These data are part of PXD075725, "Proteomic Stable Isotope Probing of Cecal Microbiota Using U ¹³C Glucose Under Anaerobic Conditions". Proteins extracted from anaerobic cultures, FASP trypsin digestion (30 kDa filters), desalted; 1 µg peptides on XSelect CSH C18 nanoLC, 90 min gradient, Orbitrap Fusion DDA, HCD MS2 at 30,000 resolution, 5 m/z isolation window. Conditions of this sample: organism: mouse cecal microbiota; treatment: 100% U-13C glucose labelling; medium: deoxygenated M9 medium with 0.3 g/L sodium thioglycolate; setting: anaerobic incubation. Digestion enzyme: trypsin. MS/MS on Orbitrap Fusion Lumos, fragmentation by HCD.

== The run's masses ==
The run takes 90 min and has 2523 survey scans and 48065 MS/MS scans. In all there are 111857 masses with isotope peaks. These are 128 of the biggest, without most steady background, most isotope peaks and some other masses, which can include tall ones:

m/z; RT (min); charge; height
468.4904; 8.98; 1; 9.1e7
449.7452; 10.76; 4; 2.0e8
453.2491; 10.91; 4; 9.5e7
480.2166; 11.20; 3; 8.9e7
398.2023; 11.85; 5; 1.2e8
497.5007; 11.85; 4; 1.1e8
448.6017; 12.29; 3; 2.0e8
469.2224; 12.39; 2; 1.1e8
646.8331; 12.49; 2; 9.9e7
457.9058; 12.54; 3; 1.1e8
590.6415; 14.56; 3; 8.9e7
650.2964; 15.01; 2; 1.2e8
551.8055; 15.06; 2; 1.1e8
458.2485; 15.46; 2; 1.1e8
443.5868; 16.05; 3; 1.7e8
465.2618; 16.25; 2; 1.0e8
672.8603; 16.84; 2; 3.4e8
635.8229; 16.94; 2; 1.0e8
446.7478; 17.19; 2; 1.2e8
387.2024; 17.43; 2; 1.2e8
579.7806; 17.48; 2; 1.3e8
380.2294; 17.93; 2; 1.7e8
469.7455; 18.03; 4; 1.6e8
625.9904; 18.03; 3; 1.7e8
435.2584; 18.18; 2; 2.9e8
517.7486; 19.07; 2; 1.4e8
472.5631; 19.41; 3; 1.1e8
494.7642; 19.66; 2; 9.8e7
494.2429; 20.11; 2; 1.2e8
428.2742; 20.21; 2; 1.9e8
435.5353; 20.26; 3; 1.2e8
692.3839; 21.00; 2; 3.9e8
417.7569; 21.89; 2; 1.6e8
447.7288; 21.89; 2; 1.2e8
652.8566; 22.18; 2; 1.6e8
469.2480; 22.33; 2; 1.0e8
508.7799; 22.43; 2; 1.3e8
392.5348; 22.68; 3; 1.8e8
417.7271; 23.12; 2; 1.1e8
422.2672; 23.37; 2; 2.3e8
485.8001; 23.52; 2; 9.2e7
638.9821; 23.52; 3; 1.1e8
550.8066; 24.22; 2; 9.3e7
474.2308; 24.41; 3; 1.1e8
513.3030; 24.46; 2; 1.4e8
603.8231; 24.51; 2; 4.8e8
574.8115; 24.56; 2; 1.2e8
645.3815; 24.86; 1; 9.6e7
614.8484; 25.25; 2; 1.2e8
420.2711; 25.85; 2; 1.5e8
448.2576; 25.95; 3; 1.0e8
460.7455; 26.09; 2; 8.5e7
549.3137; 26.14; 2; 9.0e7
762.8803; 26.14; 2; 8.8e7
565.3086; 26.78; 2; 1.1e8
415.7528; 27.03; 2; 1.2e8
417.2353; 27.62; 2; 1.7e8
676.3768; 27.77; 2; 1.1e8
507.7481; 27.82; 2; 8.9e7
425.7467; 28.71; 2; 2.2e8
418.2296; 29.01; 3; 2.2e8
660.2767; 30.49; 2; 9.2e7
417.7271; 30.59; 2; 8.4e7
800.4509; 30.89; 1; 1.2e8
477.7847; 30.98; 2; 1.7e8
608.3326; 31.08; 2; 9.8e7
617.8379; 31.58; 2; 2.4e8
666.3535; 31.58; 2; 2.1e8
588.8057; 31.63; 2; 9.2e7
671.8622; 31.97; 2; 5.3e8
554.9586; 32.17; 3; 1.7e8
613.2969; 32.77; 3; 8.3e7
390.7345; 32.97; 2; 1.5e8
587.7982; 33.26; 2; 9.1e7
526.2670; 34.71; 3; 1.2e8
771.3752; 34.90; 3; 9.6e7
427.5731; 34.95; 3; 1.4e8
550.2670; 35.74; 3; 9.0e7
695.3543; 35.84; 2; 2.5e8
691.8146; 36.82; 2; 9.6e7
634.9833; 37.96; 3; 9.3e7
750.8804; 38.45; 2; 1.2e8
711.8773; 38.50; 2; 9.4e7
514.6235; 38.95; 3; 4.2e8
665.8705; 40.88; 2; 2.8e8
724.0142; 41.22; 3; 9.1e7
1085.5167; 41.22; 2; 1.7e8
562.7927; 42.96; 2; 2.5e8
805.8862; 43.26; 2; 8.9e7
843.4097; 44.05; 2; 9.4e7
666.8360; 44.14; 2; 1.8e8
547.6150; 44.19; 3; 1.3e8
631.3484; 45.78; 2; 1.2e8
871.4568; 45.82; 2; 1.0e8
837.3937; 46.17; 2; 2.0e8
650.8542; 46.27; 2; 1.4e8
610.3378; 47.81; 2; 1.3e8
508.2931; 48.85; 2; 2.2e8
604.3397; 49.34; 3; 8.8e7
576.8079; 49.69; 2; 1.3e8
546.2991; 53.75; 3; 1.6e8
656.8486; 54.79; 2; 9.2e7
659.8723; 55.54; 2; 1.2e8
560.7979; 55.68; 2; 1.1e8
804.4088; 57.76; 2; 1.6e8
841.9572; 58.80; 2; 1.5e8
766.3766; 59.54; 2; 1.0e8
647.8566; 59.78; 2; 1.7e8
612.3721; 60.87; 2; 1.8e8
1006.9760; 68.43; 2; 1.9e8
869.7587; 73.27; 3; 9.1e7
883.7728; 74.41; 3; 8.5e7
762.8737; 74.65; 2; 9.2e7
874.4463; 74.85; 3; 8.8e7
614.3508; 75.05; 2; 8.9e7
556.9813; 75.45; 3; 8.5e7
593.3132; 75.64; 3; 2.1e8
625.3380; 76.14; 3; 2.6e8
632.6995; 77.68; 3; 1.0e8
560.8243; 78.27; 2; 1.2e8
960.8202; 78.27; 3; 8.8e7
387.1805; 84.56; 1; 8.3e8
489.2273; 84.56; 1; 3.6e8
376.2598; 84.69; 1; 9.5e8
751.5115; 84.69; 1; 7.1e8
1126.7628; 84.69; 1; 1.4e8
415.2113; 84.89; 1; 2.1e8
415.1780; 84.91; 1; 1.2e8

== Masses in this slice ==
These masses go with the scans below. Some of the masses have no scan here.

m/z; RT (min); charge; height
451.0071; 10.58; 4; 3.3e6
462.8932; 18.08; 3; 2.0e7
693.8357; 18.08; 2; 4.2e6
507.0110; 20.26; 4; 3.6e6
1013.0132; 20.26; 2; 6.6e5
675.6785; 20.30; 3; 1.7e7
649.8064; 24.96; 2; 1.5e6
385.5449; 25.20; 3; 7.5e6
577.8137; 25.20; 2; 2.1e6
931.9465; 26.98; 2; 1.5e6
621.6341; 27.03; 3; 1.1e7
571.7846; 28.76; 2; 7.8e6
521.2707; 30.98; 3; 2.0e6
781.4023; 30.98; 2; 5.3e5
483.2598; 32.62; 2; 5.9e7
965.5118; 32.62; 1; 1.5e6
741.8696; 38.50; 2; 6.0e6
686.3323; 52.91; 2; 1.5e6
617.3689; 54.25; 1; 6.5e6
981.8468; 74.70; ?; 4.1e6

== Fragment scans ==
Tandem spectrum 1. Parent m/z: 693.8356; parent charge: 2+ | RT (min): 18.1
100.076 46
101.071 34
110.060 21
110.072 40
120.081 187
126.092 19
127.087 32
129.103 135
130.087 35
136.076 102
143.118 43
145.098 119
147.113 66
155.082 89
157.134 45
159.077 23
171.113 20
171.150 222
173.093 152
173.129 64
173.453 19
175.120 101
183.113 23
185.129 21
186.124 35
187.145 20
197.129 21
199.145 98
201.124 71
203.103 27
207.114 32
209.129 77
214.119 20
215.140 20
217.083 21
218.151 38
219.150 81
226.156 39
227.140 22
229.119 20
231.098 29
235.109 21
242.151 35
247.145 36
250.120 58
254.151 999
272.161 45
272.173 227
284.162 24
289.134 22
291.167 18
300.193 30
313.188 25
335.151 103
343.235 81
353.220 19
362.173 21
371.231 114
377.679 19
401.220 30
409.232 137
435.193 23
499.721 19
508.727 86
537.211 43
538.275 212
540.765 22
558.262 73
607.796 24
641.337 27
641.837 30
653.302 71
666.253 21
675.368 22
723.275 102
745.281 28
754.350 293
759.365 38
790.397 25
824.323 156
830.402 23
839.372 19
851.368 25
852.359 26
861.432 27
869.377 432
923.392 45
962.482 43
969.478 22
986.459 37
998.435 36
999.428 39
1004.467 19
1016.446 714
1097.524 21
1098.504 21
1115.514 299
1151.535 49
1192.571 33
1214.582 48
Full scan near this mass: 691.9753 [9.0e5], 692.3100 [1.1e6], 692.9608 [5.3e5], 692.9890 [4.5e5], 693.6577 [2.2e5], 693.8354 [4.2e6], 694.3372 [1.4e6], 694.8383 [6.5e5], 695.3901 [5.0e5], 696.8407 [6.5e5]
Fragment matches: y1 +R (175.120) | y2 +P (272.173) | y3 +H (409.232) | y4 +E (538.275) | y5 +D (653.302) | y6 +T (754.350) | y6^2+ (377.679) | y7 +D (869.377) | y7^2+ (435.193) | y8 +F (1016.446) | y8^2+ (508.727) | y10 +VV (1214.582) | y10^2+ (607.796) | b2 +AT (173.093) | b3 +V (272.161) | b4 +V (371.231) | b10 (1115.514) | y7-H2O (851.368) | y7-NH3 (852.359) | y8-H2O (998.435) | y8-NH3 (999.428) | y8-H2O^2+ (499.721) | b2-H2O (155.082) | b3-H2O (254.151) | b4-H2O (353.220) | a2 (145.098) | a4 (343.235) | int(VV-CO) (171.150) | int(TV-CO) (173.129) | int(TV-H2O) (183.113) | int(VV) (199.145) | int(TV) (201.124) | int(DT) (217.083) | int(VF-CO) (219.150) | int(VF) (247.145) | int(TVV) (300.193) | int(VFD) (362.173) | immonium H (110.072) | immonium F (120.081)
Best candidate: ATVVFDTDEHPR
Assignment confidence: 0.99

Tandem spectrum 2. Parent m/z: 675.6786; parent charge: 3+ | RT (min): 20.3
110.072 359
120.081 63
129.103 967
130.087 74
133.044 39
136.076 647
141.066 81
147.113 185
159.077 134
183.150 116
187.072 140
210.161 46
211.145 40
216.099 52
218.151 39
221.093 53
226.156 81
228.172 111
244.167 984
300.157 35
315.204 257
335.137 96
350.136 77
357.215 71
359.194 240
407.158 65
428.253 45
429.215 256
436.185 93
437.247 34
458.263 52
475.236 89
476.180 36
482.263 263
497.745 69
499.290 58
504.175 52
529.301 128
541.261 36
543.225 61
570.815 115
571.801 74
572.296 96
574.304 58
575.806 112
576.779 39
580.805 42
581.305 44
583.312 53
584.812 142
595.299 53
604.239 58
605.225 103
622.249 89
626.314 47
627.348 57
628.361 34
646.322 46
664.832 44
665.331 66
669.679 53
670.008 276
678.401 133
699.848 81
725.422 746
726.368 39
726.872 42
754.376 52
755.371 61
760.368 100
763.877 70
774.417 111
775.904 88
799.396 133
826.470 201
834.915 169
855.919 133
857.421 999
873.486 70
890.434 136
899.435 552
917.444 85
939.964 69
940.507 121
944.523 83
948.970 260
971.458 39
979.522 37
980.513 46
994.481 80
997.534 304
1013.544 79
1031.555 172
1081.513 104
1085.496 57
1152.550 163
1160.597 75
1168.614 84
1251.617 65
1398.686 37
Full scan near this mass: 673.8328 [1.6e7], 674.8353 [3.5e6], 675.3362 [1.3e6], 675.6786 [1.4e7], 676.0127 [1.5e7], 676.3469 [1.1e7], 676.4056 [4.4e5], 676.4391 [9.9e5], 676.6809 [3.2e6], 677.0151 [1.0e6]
Fragment matches: y1 +K (147.113) | y2 +A (218.151) | y3 +P (315.204) | y4 +C(+57.02) (475.236) | y5 +V (574.304) | y7 +GE (760.368) | y8 +P (857.421) | y8^2+ (429.215) | y9 +H (994.481) | y9^2+ (497.745) | y10 +S (1081.513) | y10^2+ (541.261) | y11 +A (1152.550) | y11^2+ (576.779) | y12 +V (1251.617) | y12^2+ (626.314) | y13 +F (1398.686) | y13^2+ (699.848) | y14^2+ +Q (763.877) | y15^2+ +A (799.396) | y16^2+ +A (834.915) | y17^2+ +E (899.435) | y18^2+ +V (948.970) | b2 +KV (228.172) | b3 +E (357.215) | b4 +A (428.253) | b5 +A (499.290) | b6 +Q (627.348) | b7 +F (774.417) | b8 +V (873.486) | b8^2+ (437.247) | b9 +A (944.523) | b10 +S (1031.555) | b11 +H (1168.614) | b11^2+ (584.812) | b14^2+ +PGE (726.368) | b15^2+ +V (775.904) | b16^2+ +C(+57.02) (855.919) | b18^2+ +PA (939.964) | y1-H2O (129.103) | y1-NH3 (130.087) | y14-NH3^2+ (755.371) | y17-H2O^2+ (890.434) | b2-H2O (210.161) | b2-NH3 (211.145) | b5-NH3 (482.263) | b10-H2O (1013.544) | b11-H2O^2+ (575.806) | prec-H2O^3+ (669.679) | prec-NH3^3+ (670.008) | int(AS-H2O) (141.066) | int(AS) (159.077) | int(GE) (187.072) | int(VEA) (300.157) | int(PGEVC(+57.02)) (543.225) | immonium H (110.072) | immonium F (120.081) | immonium C(cam) (133.044) | b14^2+ M+1 (726.872)
Best candidate: KVEAAQFVASHPGEVC(+57.02)PAK
Assignment confidence: 0.99

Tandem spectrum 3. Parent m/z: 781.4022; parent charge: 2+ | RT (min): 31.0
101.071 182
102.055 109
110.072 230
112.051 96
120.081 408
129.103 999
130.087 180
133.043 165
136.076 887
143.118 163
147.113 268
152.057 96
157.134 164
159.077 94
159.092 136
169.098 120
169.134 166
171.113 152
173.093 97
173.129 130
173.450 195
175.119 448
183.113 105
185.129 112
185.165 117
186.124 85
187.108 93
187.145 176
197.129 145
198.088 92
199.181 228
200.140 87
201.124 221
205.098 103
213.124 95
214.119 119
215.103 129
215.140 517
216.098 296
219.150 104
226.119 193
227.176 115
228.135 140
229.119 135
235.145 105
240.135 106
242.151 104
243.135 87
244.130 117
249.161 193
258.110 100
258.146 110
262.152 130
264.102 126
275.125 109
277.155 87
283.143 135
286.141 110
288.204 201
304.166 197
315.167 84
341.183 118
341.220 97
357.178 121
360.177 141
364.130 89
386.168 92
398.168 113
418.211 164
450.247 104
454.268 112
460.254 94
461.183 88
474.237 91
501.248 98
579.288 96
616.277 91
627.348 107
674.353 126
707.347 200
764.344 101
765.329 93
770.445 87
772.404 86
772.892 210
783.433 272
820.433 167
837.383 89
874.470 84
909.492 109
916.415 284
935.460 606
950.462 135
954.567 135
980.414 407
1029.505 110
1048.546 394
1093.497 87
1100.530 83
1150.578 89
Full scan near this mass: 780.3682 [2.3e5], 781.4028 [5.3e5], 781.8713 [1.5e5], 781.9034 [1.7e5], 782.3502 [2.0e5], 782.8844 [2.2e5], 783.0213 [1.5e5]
Fragment matches: y1 +R (175.119) | y3 +FQ (450.247) | y4 +E (579.288) | y5 +Q (707.347) | y6 +I (820.433) | y7 +D (935.460) | y8 +I (1048.546) | y11^2+ +GNK (674.353) | b2 +VD (215.103) | b4 +GN (386.168) | b6 +KI (627.348) | a2 (187.108) | a3 (244.130) | prec-H2O^2+ (772.404) | prec-NH3^2+ (772.892) | int(DIQ) (357.178) | immonium Q (101.071) | immonium E (102.055) | immonium F (120.081)
Best candidate: VDGNKIDIQEFQR
Assignment confidence: 0.99

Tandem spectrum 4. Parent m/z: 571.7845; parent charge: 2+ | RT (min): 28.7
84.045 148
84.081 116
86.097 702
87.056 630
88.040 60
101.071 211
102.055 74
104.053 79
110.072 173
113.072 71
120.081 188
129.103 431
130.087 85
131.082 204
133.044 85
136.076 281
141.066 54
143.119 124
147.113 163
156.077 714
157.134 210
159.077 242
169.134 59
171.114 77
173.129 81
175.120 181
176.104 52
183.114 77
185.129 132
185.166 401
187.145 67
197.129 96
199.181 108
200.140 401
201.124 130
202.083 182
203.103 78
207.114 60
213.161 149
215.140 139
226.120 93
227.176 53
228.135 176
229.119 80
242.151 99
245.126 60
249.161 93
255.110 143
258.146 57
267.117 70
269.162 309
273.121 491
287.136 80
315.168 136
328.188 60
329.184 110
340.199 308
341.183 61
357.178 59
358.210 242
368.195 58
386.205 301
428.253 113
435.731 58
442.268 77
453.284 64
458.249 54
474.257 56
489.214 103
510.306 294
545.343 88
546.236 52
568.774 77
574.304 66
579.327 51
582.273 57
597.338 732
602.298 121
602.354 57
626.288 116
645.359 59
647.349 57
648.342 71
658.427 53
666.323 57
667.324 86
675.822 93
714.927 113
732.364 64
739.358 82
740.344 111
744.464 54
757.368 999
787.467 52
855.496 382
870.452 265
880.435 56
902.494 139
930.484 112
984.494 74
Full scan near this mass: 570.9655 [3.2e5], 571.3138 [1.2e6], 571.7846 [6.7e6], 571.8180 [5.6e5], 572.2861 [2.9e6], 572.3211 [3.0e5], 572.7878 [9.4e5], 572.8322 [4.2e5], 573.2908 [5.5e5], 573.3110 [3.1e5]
Fragment matches: y1 +H (156.077) | y2 +L (269.162) | y3 +A (340.199) | y4 +L (453.284) | y5 +G (510.306) | y6 +S (597.338) | y7 +C(+57.02) (757.368) | y8 +L (870.452) | y8^2+ (435.731) | y9 +N (984.494) | b2 +AS (159.077) | b3 +N (273.121) | b4 +L (386.205) | b5 +C(+57.02) (546.236) | y6-H2O (579.327) | y7-H2O (739.358) | b2-H2O (141.066) | b3-H2O (255.110) | b4-H2O (368.195) | a2 (131.082) | a3 (245.126) | a4 (358.210) | int(GL-CO) (143.119) | int(LA-CO) (157.134) | int(GL) (171.114) | int(LA) (185.129) | int(NL-CO) (200.140) | int(SN) (202.083) | int(NL) (228.135) | int(GLA) (242.151) | int(SGL) (258.146) | int(SNL) (315.168) | int(SGLA) (329.184) | immonium L/I (86.097) | immonium N (87.056) | immonium H (110.072) | immonium C(cam) (133.044)
Best candidate: ASNLC(+57.02)SGLALH
Assignment confidence: 0.99

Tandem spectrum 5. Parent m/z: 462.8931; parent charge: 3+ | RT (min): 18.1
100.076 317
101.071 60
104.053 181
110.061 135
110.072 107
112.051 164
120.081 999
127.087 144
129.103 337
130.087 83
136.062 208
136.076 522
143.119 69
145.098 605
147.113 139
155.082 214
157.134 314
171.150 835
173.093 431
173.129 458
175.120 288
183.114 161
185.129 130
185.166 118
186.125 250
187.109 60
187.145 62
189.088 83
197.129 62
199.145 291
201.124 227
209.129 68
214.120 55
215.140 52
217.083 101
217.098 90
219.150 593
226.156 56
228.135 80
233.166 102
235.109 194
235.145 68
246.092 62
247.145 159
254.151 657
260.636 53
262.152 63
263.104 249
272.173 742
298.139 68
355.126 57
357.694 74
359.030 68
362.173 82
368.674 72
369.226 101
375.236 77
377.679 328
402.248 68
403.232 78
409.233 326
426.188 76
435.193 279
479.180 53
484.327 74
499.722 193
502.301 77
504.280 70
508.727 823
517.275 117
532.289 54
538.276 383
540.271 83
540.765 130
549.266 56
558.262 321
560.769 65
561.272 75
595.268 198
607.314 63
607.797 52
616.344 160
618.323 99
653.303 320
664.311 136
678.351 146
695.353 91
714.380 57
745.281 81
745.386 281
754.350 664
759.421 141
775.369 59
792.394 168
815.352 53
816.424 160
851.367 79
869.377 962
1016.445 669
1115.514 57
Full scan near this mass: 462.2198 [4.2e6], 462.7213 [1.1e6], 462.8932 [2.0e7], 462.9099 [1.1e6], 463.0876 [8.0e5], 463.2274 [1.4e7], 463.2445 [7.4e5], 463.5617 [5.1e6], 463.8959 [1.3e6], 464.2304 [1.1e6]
The same neutral mass as scan 1, at another charge and at about the same time. Shared peaks include that scan's y5, y6, y6^2+, y7, y7^2+, y8, y8^2+ and y10^2+.
Fragment matches: y1 +R (175.120) | y2 +P (272.173) | y3 +H (409.233) | y4 +E (538.276) | y5 +D (653.303) | y6 +T (754.350) | y6^2+ (377.679) | y7 +D (869.377) | y7^2+ (435.193) | y8 +F (1016.445) | y8^2+ (508.727) | y10^2+ +VV (607.797) | b2 +AT (173.093) | b10 (1115.514) | b10^2+ (558.262) | y4-H2O^2+ (260.636) | y6-H2O^2+ (368.674) | y7-H2O (851.367) | y7-H2O^2+ (426.188) | y8-H2O^2+ (499.722) | b2-H2O (155.082) | b3-H2O (254.151) | a2 (145.098) | int(VV-CO) (171.150) | int(TV-CO) (173.129) | int(TV-H2O) (183.114) | int(DT-CO) (189.088) | int(VV) (199.145) | int(TV) (201.124) | int(DT) (217.083) | int(VF-CO) (219.150) | int(FD-CO) (235.109) | int(VF) (247.145) | int(FD) (263.104) | int(VFD) (362.173) | int(FDTD) (479.180) | immonium H (110.072) | immonium F (120.081)
Best candidate: ATVVFDTDEHPR
Assignment confidence: 0.99

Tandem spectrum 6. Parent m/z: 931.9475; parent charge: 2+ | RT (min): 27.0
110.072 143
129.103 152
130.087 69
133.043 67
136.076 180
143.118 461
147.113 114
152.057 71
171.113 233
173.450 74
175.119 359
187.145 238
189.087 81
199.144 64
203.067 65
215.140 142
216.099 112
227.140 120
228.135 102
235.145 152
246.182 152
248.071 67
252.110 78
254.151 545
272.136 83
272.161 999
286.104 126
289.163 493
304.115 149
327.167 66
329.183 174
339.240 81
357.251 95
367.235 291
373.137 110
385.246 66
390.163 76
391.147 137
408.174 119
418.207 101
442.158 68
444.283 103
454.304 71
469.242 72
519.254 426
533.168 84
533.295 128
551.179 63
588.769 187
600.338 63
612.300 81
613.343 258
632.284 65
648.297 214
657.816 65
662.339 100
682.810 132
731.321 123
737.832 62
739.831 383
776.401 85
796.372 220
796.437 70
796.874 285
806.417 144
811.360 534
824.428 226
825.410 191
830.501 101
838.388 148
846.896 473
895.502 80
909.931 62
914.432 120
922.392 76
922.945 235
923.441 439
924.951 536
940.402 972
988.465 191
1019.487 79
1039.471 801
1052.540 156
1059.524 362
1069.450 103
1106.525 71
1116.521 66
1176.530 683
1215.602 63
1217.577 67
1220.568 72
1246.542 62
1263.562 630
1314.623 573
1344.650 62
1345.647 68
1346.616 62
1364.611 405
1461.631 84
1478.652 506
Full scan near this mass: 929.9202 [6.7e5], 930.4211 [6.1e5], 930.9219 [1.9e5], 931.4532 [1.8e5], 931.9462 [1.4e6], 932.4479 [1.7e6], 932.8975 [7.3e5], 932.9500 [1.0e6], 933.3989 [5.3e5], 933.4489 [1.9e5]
Fragment matches: y1 +R (175.119) | y2 +N (289.163) | y3 +E (418.207) | y4 +T (519.254) | y5 +E (648.297) | y6 +Y (811.360) | y7 +E (940.402) | y8 +V (1039.471) | y9 +H (1176.530) | y9^2+ (588.769) | y10 +S (1263.562) | y10^2+ (632.284) | y11 +T (1364.611) | y11^2+ (682.810) | y12 +N (1478.652) | y12^2+ (739.831) | y13^2+ +I (796.372) | y14^2+ +T (846.896) | b2 +GI (171.113) | b3 +T (272.161) | b4 +I (385.246) | b6 +NT (600.338) | b8 +SH (824.428) | b10 +VE (1052.540) | b11 +Y (1215.602) | b12 +E (1344.650) | y2-NH3 (272.136) | y7-H2O (922.392) | y10-NH3 (1246.542) | y12-NH3 (1461.631) | y12-NH3^2+ (731.321) | y14-NH3^2+ (838.388) | b3-H2O (254.151) | b4-H2O (367.235) | b8-H2O (806.417) | a2 (143.118) | a4 (357.251) | a8 (796.437) | prec-H2O^2+ (922.945) | prec-NH3^2+ (923.441) | int(IT-CO) (187.145) | int(TS) (189.087) | int(IT) (215.140) | int(NT) (216.099) | int(IN) (228.135) | int(TIN) (329.183) | immonium H (110.072) | immonium Y (136.076) | y13^2+ M+1 (796.874) | b12 M+1 (1345.647)
Best candidate: GITINTSHVEYETENR
Assignment confidence: 0.99

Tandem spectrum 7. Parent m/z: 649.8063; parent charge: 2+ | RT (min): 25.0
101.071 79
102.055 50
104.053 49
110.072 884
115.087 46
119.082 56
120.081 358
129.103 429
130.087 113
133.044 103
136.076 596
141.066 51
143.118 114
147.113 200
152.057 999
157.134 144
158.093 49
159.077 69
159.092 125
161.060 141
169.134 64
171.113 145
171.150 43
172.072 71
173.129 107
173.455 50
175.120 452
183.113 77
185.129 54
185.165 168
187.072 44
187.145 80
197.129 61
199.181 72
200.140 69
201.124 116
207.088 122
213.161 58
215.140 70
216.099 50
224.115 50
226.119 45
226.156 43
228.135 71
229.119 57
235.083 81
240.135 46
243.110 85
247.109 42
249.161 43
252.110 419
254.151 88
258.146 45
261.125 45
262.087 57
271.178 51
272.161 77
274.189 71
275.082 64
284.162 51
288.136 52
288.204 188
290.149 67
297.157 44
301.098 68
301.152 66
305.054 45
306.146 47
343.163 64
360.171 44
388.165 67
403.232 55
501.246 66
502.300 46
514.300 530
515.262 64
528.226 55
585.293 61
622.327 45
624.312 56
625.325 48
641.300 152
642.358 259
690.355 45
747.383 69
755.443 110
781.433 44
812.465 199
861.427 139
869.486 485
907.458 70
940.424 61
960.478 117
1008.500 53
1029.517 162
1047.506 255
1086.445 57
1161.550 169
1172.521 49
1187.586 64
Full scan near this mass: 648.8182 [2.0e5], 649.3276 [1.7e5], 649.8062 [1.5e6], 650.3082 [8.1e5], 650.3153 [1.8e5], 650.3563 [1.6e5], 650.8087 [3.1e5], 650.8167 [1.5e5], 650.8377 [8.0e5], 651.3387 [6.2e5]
Fragment matches: y1 +R (175.120) | y2 +D (290.149) | y3 +L (403.232) | y4 +V (502.300) | y6 +NM (747.383) | y7 +N (861.427) | y8 +W (1047.506) | y9 +N (1161.550) | b2 +HN (252.110) | y1-NH3 (158.093) | b2-NH3 (235.083) | a2 (224.115) | prec-NH3^2+ (641.300) | immonium M (104.053) | immonium H (110.072) | immonium W (159.092)
Best candidate: HNWNNMVLDR
Assignment confidence: 0.99

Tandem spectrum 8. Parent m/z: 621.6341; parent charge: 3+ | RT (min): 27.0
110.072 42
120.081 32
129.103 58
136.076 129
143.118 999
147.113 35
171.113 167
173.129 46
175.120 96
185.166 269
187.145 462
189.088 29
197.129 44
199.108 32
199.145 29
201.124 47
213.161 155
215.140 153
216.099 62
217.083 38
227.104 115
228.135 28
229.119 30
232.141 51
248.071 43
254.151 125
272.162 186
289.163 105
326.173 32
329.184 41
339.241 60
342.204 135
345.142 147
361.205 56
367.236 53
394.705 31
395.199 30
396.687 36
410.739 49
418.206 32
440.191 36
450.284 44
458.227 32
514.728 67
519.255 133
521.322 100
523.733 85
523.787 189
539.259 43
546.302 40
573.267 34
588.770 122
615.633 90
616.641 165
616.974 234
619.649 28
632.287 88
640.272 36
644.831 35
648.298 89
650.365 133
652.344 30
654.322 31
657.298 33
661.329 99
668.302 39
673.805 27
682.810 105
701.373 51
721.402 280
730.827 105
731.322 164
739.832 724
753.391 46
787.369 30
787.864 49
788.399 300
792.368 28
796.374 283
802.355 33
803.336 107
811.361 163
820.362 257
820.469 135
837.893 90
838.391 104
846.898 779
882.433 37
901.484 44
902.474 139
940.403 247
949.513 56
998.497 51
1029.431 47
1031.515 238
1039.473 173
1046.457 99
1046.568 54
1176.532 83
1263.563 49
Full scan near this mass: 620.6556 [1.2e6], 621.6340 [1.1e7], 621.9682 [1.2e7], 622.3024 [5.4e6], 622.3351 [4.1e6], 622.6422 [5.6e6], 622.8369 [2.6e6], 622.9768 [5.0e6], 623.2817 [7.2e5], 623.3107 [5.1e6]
Same neutral mass as scan 6, in a different charge state and at about the same time. Recurring here: scan 6's y9, y9^2+, y10, y10^2+, y11^2+, y12^2+, y13^2+ and y14^2+.
Fragment matches: y1 +R (175.120) | y2 +N (289.163) | y3 +E (418.206) | y4 +T (519.255) | y5 +E (648.298) | y6 +Y (811.361) | y7 +E (940.403) | y8 +V (1039.473) | y9 +H (1176.532) | y9^2+ (588.770) | y10 +S (1263.563) | y10^2+ (632.287) | y11^2+ +T (682.810) | y12^2+ +N (739.832) | y13^2+ +I (796.374) | y14^2+ +T (846.898) | b2 +GI (171.113) | b3 +T (272.162) | y11-H2O^2+ (673.805) | y12-H2O^2+ (730.827) | y12-NH3^2+ (731.322) | y13-H2O^2+ (787.369) | y14-H2O^2+ (837.893) | y14-NH3^2+ (838.391) | b3-H2O (254.151) | b4-H2O (367.236) | a2 (143.118) | prec-H2O^3+ (615.633) | int(IT-CO) (187.145) | int(TS) (189.088) | int(IT-H2O) (197.129) | int(VE-CO) (201.124) | int(IT) (215.140) | int(NT) (216.099) | int(IN) (228.135) | int(VE) (229.119) | int(TIN) (329.184) | int(TEN) (345.142) | int(NTSH) (440.191) | immonium H (110.072) | immonium Y (136.076) | y13-H2O^2+ M+1 (787.864)
Best candidate: GITINTSHVEYETENR
Assignment confidence: 0.99
Probable co-eluting peptide: LVEIQDNSIGR, 2+, precursor 622.34. Ions: b2 (213.161) | y2 (232.141) | b3 (342.204) | y5 (546.302) | y6 (661.329) | y8 (902.474) | y9 (1031.515)

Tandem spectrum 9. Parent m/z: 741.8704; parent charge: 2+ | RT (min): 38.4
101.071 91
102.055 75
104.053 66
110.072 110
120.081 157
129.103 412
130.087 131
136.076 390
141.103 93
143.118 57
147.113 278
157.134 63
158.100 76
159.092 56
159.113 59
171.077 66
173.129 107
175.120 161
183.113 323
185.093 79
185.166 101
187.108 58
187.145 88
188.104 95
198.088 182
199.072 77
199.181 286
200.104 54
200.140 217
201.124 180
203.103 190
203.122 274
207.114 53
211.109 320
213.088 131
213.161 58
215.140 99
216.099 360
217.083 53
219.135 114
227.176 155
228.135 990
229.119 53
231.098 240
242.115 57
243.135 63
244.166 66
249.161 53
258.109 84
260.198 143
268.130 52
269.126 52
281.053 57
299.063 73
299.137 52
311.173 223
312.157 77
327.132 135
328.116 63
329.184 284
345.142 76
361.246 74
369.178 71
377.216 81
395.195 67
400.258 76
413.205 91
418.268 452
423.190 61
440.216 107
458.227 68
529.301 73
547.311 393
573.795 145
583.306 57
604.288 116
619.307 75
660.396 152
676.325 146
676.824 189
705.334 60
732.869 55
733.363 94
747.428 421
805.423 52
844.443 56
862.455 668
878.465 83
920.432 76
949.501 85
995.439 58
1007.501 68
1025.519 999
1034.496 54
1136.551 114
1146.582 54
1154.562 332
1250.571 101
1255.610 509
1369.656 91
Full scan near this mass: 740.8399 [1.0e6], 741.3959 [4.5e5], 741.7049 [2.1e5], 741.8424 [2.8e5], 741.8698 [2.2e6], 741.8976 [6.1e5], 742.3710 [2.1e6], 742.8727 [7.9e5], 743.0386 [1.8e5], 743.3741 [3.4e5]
Fragment matches: y1 +K (147.113) | y2 +I (260.198) | y3 +T (361.246) | y4 +G (418.268) | y5 +E (547.311) | y6 +I (660.396) | y7 +S (747.428) | y8 +D (862.455) | y9 +Y (1025.519) | y10 +E (1154.562) | y11 +T (1255.610) | y12 +N (1369.656) | b2 +IN (228.135) | b3 +T (329.184) | b4 +E (458.227) | y1-H2O (129.103) | y1-NH3 (130.087) | y4-H2O (400.258) | y5-H2O (529.301) | y8-H2O (844.443) | y9-H2O (1007.501) | y10-H2O (1136.551) | y11-H2O^2+ (619.307) | y12-H2O^2+ (676.325) | y12-NH3^2+ (676.824) | b2-NH3 (211.109) | b3-H2O (311.173) | b3-NH3 (312.157) | b4-H2O (440.216) | a2 (200.140) | prec-H2O^2+ (732.869) | prec-NH3^2+ (733.363) | int(SI-CO) (173.129) | int(SI-H2O) (183.113) | int(TI-CO) (187.145) | int(NT-CO) (188.104) | int(NT-H2O) (198.088) | int(SI) (201.124) | int(TE-CO) (203.103) | int(TE-H2O) (213.088) | int(TI) (215.140) | int(NT) (216.099) | int(TE) (231.098) | int(IE) (243.135) | int(NTE-H2O) (327.132) | int(NTE) (345.142) | immonium E (102.055) | immonium Y (136.076)
Best candidate: INTEYDSIEGTIK
Assignment confidence: 0.99
Probable co-eluting peptide: MVDTNDEWITTR, 2+, precursor 740.84. Ions: y1 (175.120) | y3 (377.216) | y6 (805.423) | y8 (1034.496) | y10 (1250.571)

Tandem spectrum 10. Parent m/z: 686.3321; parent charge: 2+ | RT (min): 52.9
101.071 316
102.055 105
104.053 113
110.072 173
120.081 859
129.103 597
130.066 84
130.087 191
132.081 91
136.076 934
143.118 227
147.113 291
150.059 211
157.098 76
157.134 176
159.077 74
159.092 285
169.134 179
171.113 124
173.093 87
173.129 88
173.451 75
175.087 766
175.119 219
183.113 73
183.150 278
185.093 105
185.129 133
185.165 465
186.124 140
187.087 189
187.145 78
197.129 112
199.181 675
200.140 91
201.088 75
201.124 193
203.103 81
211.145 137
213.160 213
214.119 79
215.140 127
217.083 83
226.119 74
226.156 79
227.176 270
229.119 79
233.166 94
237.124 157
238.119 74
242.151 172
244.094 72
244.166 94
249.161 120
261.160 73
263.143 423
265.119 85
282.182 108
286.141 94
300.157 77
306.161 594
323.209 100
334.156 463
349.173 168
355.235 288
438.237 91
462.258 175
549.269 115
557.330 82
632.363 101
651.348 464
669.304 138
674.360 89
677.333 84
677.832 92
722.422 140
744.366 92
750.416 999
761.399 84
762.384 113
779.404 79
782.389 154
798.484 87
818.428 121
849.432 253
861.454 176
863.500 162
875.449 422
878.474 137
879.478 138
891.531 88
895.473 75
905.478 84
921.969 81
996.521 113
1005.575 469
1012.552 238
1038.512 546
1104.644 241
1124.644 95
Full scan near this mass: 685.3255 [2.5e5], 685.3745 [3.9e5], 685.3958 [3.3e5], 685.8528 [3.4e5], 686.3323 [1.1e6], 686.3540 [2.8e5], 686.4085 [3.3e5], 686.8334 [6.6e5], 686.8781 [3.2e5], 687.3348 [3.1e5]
Fragment matches: y1 +K (147.113) | y3 +SD (349.173) | y4 +I (462.258) | y6 +GI (632.363) | y7 +E (761.399) | y8 +G (818.428) | y9 +G (875.449) | y10 +Y (1038.512) | b2 +FW (334.156) | y1-H2O (129.103) | y1-NH3 (130.087) | y5-H2O (557.330) | a2 (306.161) | prec-H2O^2+ (677.333) | int(GGE) (244.094) | int(EGI) (300.157) | immonium E (102.055) | immonium F (120.081) | immonium Y (136.076) | immonium W (159.092) | prec-H2O^2+ M+1 (677.832)
Best candidate: FWYGGEGIISDK
Assignment confidence: 0.99
Probable co-eluting peptide: TTTATLIYEMAR, 2+, precursor 685.85. Ions: y1 (175.119) | b2 (203.103) | y5 (669.304) | y6 (782.389) | y7 (895.473) | y8 (996.521)

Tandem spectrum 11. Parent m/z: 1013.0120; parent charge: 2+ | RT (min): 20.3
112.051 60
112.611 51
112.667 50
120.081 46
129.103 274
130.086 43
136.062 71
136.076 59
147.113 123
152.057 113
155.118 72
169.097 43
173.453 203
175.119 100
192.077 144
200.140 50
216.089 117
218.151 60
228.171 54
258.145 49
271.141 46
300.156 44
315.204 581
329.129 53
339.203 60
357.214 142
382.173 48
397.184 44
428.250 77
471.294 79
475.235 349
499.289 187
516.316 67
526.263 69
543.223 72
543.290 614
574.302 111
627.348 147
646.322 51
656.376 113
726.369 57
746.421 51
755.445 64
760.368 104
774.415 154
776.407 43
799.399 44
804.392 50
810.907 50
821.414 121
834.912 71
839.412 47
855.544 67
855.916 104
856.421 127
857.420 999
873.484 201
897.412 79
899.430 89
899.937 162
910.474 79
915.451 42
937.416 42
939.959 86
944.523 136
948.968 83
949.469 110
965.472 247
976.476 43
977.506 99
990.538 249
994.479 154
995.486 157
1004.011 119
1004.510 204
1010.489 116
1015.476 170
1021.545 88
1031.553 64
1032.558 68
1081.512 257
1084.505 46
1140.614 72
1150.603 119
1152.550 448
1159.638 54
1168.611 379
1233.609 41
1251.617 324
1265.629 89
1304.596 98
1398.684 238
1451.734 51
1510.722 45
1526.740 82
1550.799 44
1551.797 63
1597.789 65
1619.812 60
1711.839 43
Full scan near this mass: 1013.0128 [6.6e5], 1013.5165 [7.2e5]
The same neutral mass as scan 2, at another charge and at about the same time. Shared peaks include that scan's y10, y11, y12, y13, y15^2+, y16^2+, y17^2+ and y18^2+.
Fragment matches: y1 +K (147.113) | y2 +A (218.151) | y3 +P (315.204) | y4 +C(+57.02) (475.235) | y5 +V (574.302) | y7 +GE (760.368) | y8 +P (857.420) | y9 +H (994.479) | y10 +S (1081.512) | y11 +A (1152.550) | y12 +V (1251.617) | y13 +F (1398.684) | y14 +Q (1526.740) | y15 +A (1597.789) | y15^2+ (799.399) | y16^2+ +A (834.912) | y17^2+ +E (899.430) | y18^2+ +V (948.968) | b2 +KV (228.171) | b3 +E (357.214) | b4 +A (428.250) | b5 +A (499.289) | b6 +Q (627.348) | b7 +F (774.415) | b8 +V (873.484) | b9 +A (944.523) | b10 +S (1031.553) | b11 +H (1168.611) | b14 +PGE (1451.734) | b14^2+ (726.369) | b15 +V (1550.799) | b16^2+ +C(+57.02) (855.916) | b18^2+ +PA (939.959) | y1-H2O (129.103) | y1-NH3 (130.086) | y2-H2O (200.140) | y8-H2O (839.412) | y9-H2O (976.476) | y12-H2O (1233.609) | b3-H2O (339.203) | b11-H2O (1150.603) | a5 (471.294) | a7 (746.421) | a11 (1140.614) | prec-H2O^2+ (1004.011) | prec-NH3^2+ (1004.510) | int(PA) (169.097) | int(VAS) (258.145) | int(AAQ) (271.141) | int(VEA) (300.156) | int(C(+57.02)PA) (329.129) | int(PGEVC(+57.02)) (543.223) | immonium F (120.081) | b16^2+ M+1 (856.421) | y17^2+ M+1 (899.937) | y18^2+ M+1 (949.469) | y9 M+1 (995.486) | b10 M+1 (1032.558) | b15 M+1 (1551.797)
Best candidate: KVEAAQFVASHPGEVC(+57.02)PAK
Assignment confidence: 0.99

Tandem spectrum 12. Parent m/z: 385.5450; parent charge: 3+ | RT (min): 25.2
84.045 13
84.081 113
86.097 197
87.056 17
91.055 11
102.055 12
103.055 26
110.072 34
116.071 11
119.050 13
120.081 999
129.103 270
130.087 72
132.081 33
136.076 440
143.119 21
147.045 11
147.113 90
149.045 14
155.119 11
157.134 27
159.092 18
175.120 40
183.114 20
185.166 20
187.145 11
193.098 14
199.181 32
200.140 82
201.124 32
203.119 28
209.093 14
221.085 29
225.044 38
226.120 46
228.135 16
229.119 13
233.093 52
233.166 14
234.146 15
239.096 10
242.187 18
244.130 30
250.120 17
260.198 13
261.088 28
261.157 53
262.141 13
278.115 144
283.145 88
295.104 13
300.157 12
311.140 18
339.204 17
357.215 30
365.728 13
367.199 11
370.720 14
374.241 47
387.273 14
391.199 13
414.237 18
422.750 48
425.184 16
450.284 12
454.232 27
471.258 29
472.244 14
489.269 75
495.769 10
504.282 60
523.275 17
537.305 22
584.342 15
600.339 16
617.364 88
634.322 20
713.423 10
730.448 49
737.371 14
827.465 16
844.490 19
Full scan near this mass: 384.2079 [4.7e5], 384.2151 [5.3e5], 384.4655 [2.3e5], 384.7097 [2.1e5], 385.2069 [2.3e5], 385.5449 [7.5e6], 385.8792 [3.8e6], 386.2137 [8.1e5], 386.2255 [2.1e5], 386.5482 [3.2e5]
Fragment matches: y1 +K (147.113) | y2 +N (261.157) | y3 +L (374.241) | y4 +D (489.269) | y5 +K (617.364) | y6 +I (730.448) | y6^2+ (365.728) | y7 +N (844.490) | y7^2+ (422.750) | y8^2+ +Y (504.282) | b2 +FY (311.140) | b3 +N (425.184) | b6^2+ +IKD (391.199) | y1-H2O (129.103) | y1-NH3 (130.087) | y2-NH3 (244.130) | y3-NH3 (357.215) | y4-H2O (471.258) | y4-NH3 (472.244) | y5-NH3 (600.339) | y6-NH3 (713.423) | y7-NH3 (827.465) | y7-NH3^2+ (414.237) | y8-NH3^2+ (495.769) | a2 (283.145) | int(NI-CO) (200.140) | int(DL-CO) (201.124) | int(NI) (228.135) | int(DL) (229.119) | int(IK) (242.187) | int(YN-CO) (250.120) | int(YN) (278.115) | immonium K-NH3 (84.081) | immonium L/I (86.097) | immonium N (87.056) | immonium F (120.081) | immonium Y (136.076)
Best candidate: FYNIKDLNK
Assignment confidence: 0.99

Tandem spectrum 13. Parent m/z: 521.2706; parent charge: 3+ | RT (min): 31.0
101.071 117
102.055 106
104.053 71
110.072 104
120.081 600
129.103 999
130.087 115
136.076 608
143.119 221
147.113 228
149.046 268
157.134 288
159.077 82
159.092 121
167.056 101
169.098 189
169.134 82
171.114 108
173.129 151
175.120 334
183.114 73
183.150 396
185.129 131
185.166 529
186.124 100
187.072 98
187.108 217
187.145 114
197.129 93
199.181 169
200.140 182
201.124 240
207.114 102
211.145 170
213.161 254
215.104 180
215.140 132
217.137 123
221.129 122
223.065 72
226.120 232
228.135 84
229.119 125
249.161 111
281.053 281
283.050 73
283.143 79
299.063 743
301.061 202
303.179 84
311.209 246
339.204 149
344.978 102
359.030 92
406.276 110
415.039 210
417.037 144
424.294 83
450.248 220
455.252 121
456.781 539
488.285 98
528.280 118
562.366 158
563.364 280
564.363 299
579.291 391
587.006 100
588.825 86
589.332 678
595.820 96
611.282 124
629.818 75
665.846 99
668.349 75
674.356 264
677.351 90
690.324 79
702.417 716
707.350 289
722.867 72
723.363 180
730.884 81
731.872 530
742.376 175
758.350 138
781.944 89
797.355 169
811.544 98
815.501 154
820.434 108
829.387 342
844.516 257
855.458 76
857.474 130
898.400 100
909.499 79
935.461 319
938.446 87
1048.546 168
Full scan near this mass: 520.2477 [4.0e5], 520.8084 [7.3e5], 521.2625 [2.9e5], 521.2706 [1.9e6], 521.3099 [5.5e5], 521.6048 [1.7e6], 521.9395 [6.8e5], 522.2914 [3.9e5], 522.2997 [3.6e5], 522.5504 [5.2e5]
Same neutral mass as scan 3, at another charge and at about the same time. Shared peaks include scan 3's y1, y3, y4, y5, y6, y7, y8 and y11^2+.
Fragment matches: y1 +R (175.120) | y2 +Q (303.179) | y3 +F (450.248) | y4 +E (579.291) | y5 +Q (707.350) | y6 +I (820.434) | y7 +D (935.461) | y8 +I (1048.546) | y9^2+ +K (588.825) | y11^2+ +GN (674.356) | y12^2+ +D (731.872) | b2 +VD (215.104) | b7 (742.376) | b8 +I (855.458) | y5-NH3 (690.324) | y11-NH3^2+ (665.846) | y12-H2O^2+ (722.867) | y12-NH3^2+ (723.363) | a2 (187.108) | immonium Q (101.071) | immonium E (102.055) | immonium F (120.081)
Best candidate: VDGNKIDIQEFQR
Assignment confidence: 0.99

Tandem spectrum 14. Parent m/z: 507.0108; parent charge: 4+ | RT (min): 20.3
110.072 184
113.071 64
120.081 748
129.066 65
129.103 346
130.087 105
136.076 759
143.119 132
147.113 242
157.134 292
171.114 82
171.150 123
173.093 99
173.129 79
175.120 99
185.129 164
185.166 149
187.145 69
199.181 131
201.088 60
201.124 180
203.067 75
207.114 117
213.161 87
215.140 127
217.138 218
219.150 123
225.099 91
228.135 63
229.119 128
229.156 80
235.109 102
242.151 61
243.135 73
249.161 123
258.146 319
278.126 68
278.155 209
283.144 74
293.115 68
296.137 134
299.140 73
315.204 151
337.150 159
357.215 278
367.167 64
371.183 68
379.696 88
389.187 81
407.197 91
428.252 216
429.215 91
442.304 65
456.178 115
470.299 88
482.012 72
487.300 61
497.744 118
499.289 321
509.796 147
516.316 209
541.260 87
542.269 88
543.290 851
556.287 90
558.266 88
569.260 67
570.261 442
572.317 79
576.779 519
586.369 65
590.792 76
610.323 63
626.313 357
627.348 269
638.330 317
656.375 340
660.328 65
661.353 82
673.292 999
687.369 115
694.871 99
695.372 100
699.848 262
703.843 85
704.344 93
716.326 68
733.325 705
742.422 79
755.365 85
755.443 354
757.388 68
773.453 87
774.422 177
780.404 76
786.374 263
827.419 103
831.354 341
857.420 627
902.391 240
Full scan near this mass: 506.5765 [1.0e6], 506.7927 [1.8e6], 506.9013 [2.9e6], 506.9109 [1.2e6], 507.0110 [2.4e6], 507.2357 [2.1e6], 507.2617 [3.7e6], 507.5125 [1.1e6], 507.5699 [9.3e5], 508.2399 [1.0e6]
Same neutral mass as scan 2, in a different charge state and at about the same time. Recurring here: that scan's y3, y8, y8^2+, y9^2+, y10^2+, y11^2+, y12^2+ and y13^2+.
Fragment matches: y1 +K (147.113) | y3 +PA (315.204) | y8 (857.420) | y8^2+ (429.215) | y9^2+ +H (497.744) | y10^2+ +S (541.260) | y11^2+ +A (576.779) | y12^2+ +V (626.313) | y13^2+ +F (699.848) | b3 +KVE (357.215) | b4 +A (428.252) | b5 +A (499.289) | b6 +Q (627.348) | b7 +F (774.422) | y1-H2O (129.103) | y1-NH3 (130.087) | y2-NH3 (201.124) | y14-NH3^2+ (755.365) | b6-NH3 (610.323) | b7-NH3 (757.388) | int(VAS) (258.146) | int(ASH-H2O) (278.126) | int(ASH) (296.137) | immonium H (110.072) | immonium F (120.081)
Best candidate: KVEAAQFVASHPGEVC(+57.02)PAK
Assignment confidence: 0.99

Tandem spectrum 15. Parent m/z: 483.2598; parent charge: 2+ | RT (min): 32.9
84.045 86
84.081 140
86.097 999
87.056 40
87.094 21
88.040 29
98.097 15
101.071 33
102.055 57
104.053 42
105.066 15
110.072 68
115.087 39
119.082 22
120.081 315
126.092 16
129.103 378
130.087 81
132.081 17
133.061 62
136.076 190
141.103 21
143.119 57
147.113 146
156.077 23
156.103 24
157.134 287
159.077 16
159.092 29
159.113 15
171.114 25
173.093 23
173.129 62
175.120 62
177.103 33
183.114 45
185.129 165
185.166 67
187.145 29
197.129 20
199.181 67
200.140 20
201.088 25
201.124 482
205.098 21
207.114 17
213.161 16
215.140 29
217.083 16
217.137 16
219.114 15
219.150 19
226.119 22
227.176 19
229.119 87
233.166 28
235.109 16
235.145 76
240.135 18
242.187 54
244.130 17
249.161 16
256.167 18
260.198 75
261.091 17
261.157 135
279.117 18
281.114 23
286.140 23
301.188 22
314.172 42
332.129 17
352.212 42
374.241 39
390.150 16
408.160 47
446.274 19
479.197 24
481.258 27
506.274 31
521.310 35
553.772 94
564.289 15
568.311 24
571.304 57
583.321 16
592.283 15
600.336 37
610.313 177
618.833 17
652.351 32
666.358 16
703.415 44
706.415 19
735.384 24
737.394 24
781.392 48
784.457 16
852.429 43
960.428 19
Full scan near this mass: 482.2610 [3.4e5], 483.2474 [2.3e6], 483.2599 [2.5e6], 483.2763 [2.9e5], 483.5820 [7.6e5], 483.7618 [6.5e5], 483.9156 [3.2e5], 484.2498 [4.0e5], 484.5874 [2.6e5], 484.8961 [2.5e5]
Fragment matches: y1 +N (133.061) | y2 +K (261.157) | y3 +I (374.241) | y4 +F (521.310) | y5 +M (652.351) | y6 +E (781.392) | y7 +A (852.429) | b2 +LA (185.129) | b3 +E (314.172) | b5 +MF (592.283) | y2-NH3 (244.130) | a2 (157.134) | a5 (564.289) | int(AEM) (332.129) | int(EMF-H2O) (390.150) | int(EMF) (408.160) | int(AEMF) (479.197) | immonium E-H2O (84.045) | immonium K-NH3 (84.081) | immonium L/I (86.097) | immonium N (87.056) | immonium E (102.055) | immonium M (104.053) | immonium F (120.081)
Best candidate: LAEMFIKN
Assignment confidence: 0.95

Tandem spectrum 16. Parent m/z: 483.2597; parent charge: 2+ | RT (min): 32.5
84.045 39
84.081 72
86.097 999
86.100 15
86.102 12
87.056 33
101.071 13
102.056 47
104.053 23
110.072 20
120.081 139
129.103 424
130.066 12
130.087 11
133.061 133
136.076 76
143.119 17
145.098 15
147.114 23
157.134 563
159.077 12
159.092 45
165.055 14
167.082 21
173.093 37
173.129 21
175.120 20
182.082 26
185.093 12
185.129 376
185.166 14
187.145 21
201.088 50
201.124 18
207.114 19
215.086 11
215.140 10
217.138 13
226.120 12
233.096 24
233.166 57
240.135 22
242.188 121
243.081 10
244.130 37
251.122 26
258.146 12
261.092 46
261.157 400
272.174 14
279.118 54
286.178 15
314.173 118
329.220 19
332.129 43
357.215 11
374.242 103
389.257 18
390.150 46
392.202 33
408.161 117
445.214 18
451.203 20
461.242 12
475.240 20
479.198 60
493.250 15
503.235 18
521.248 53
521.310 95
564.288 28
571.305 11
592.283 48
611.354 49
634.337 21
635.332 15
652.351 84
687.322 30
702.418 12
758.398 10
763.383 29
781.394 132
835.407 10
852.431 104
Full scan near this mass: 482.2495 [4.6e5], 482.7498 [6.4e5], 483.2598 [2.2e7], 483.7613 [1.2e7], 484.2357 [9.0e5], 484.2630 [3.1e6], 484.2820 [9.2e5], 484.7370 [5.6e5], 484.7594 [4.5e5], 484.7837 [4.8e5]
The same precursor as scan 15 and at about the same time. The peaks in common include scan 15's b5, y1, y2, y3, y4, y5, y6 and y7.
Fragment matches: y1 +N (133.061) | y2 +K (261.157) | y3 +I (374.242) | y4 +F (521.310) | y5 +M (652.351) | y6 +E (781.394) | y7 +A (852.431) | b2 +LA (185.129) | b3 +E (314.173) | b4 +M (445.214) | b5 +F (592.283) | y2-NH3 (244.130) | y3-NH3 (357.215) | y5-NH3 (635.332) | y6-H2O (763.383) | y7-NH3 (835.407) | a2 (157.134) | a3 (286.178) | a5 (564.288) | int(AE-CO) (173.093) | int(AE) (201.088) | int(EM-CO) (233.096) | int(IK) (242.188) | int(EM-H2O) (243.081) | int(MF-CO) (251.122) | int(EM) (261.092) | int(MF) (279.118) | int(AEM) (332.129) | int(FIK) (389.257) | int(EMF-H2O) (390.150) | int(MFI) (392.202) | int(EMF) (408.161) | int(AEMF) (479.198) | int(EMFI) (521.248) | immonium E-H2O (84.045) | immonium K-NH3 (84.081) | immonium L/I (86.097) | immonium N (87.056) | immonium E (102.056) | immonium M (104.053) | immonium F (120.081)
Best candidate: LAEMFIKN
Assignment confidence: 0.99

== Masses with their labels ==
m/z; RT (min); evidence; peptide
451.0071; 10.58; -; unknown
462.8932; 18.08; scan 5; ATVVFDTDEHPR
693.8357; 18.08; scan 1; ATVVFDTDEHPR
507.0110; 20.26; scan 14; KVEAAQFVASHPGEVC(+57.02)PAK
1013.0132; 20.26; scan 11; KVEAAQFVASHPGEVC(+57.02)PAK
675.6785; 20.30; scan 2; KVEAAQFVASHPGEVC(+57.02)PAK
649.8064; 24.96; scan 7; HNWNNMVLDR
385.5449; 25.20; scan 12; FYNIKDLNK
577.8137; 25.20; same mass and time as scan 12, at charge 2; FYNIKDLNK
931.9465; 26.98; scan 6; GITINTSHVEYETENR
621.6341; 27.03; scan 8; GITINTSHVEYETENR
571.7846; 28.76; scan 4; ASNLC(+57.02)SGLALH
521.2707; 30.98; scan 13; VDGNKIDIQEFQR
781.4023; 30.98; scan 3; VDGNKIDIQEFQR
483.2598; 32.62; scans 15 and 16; LAEMFIKN
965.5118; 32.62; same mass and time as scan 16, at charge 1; LAEMFIKN
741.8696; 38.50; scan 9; INTEYDSIEGTIK
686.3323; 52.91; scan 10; FWYGGEGIISDK
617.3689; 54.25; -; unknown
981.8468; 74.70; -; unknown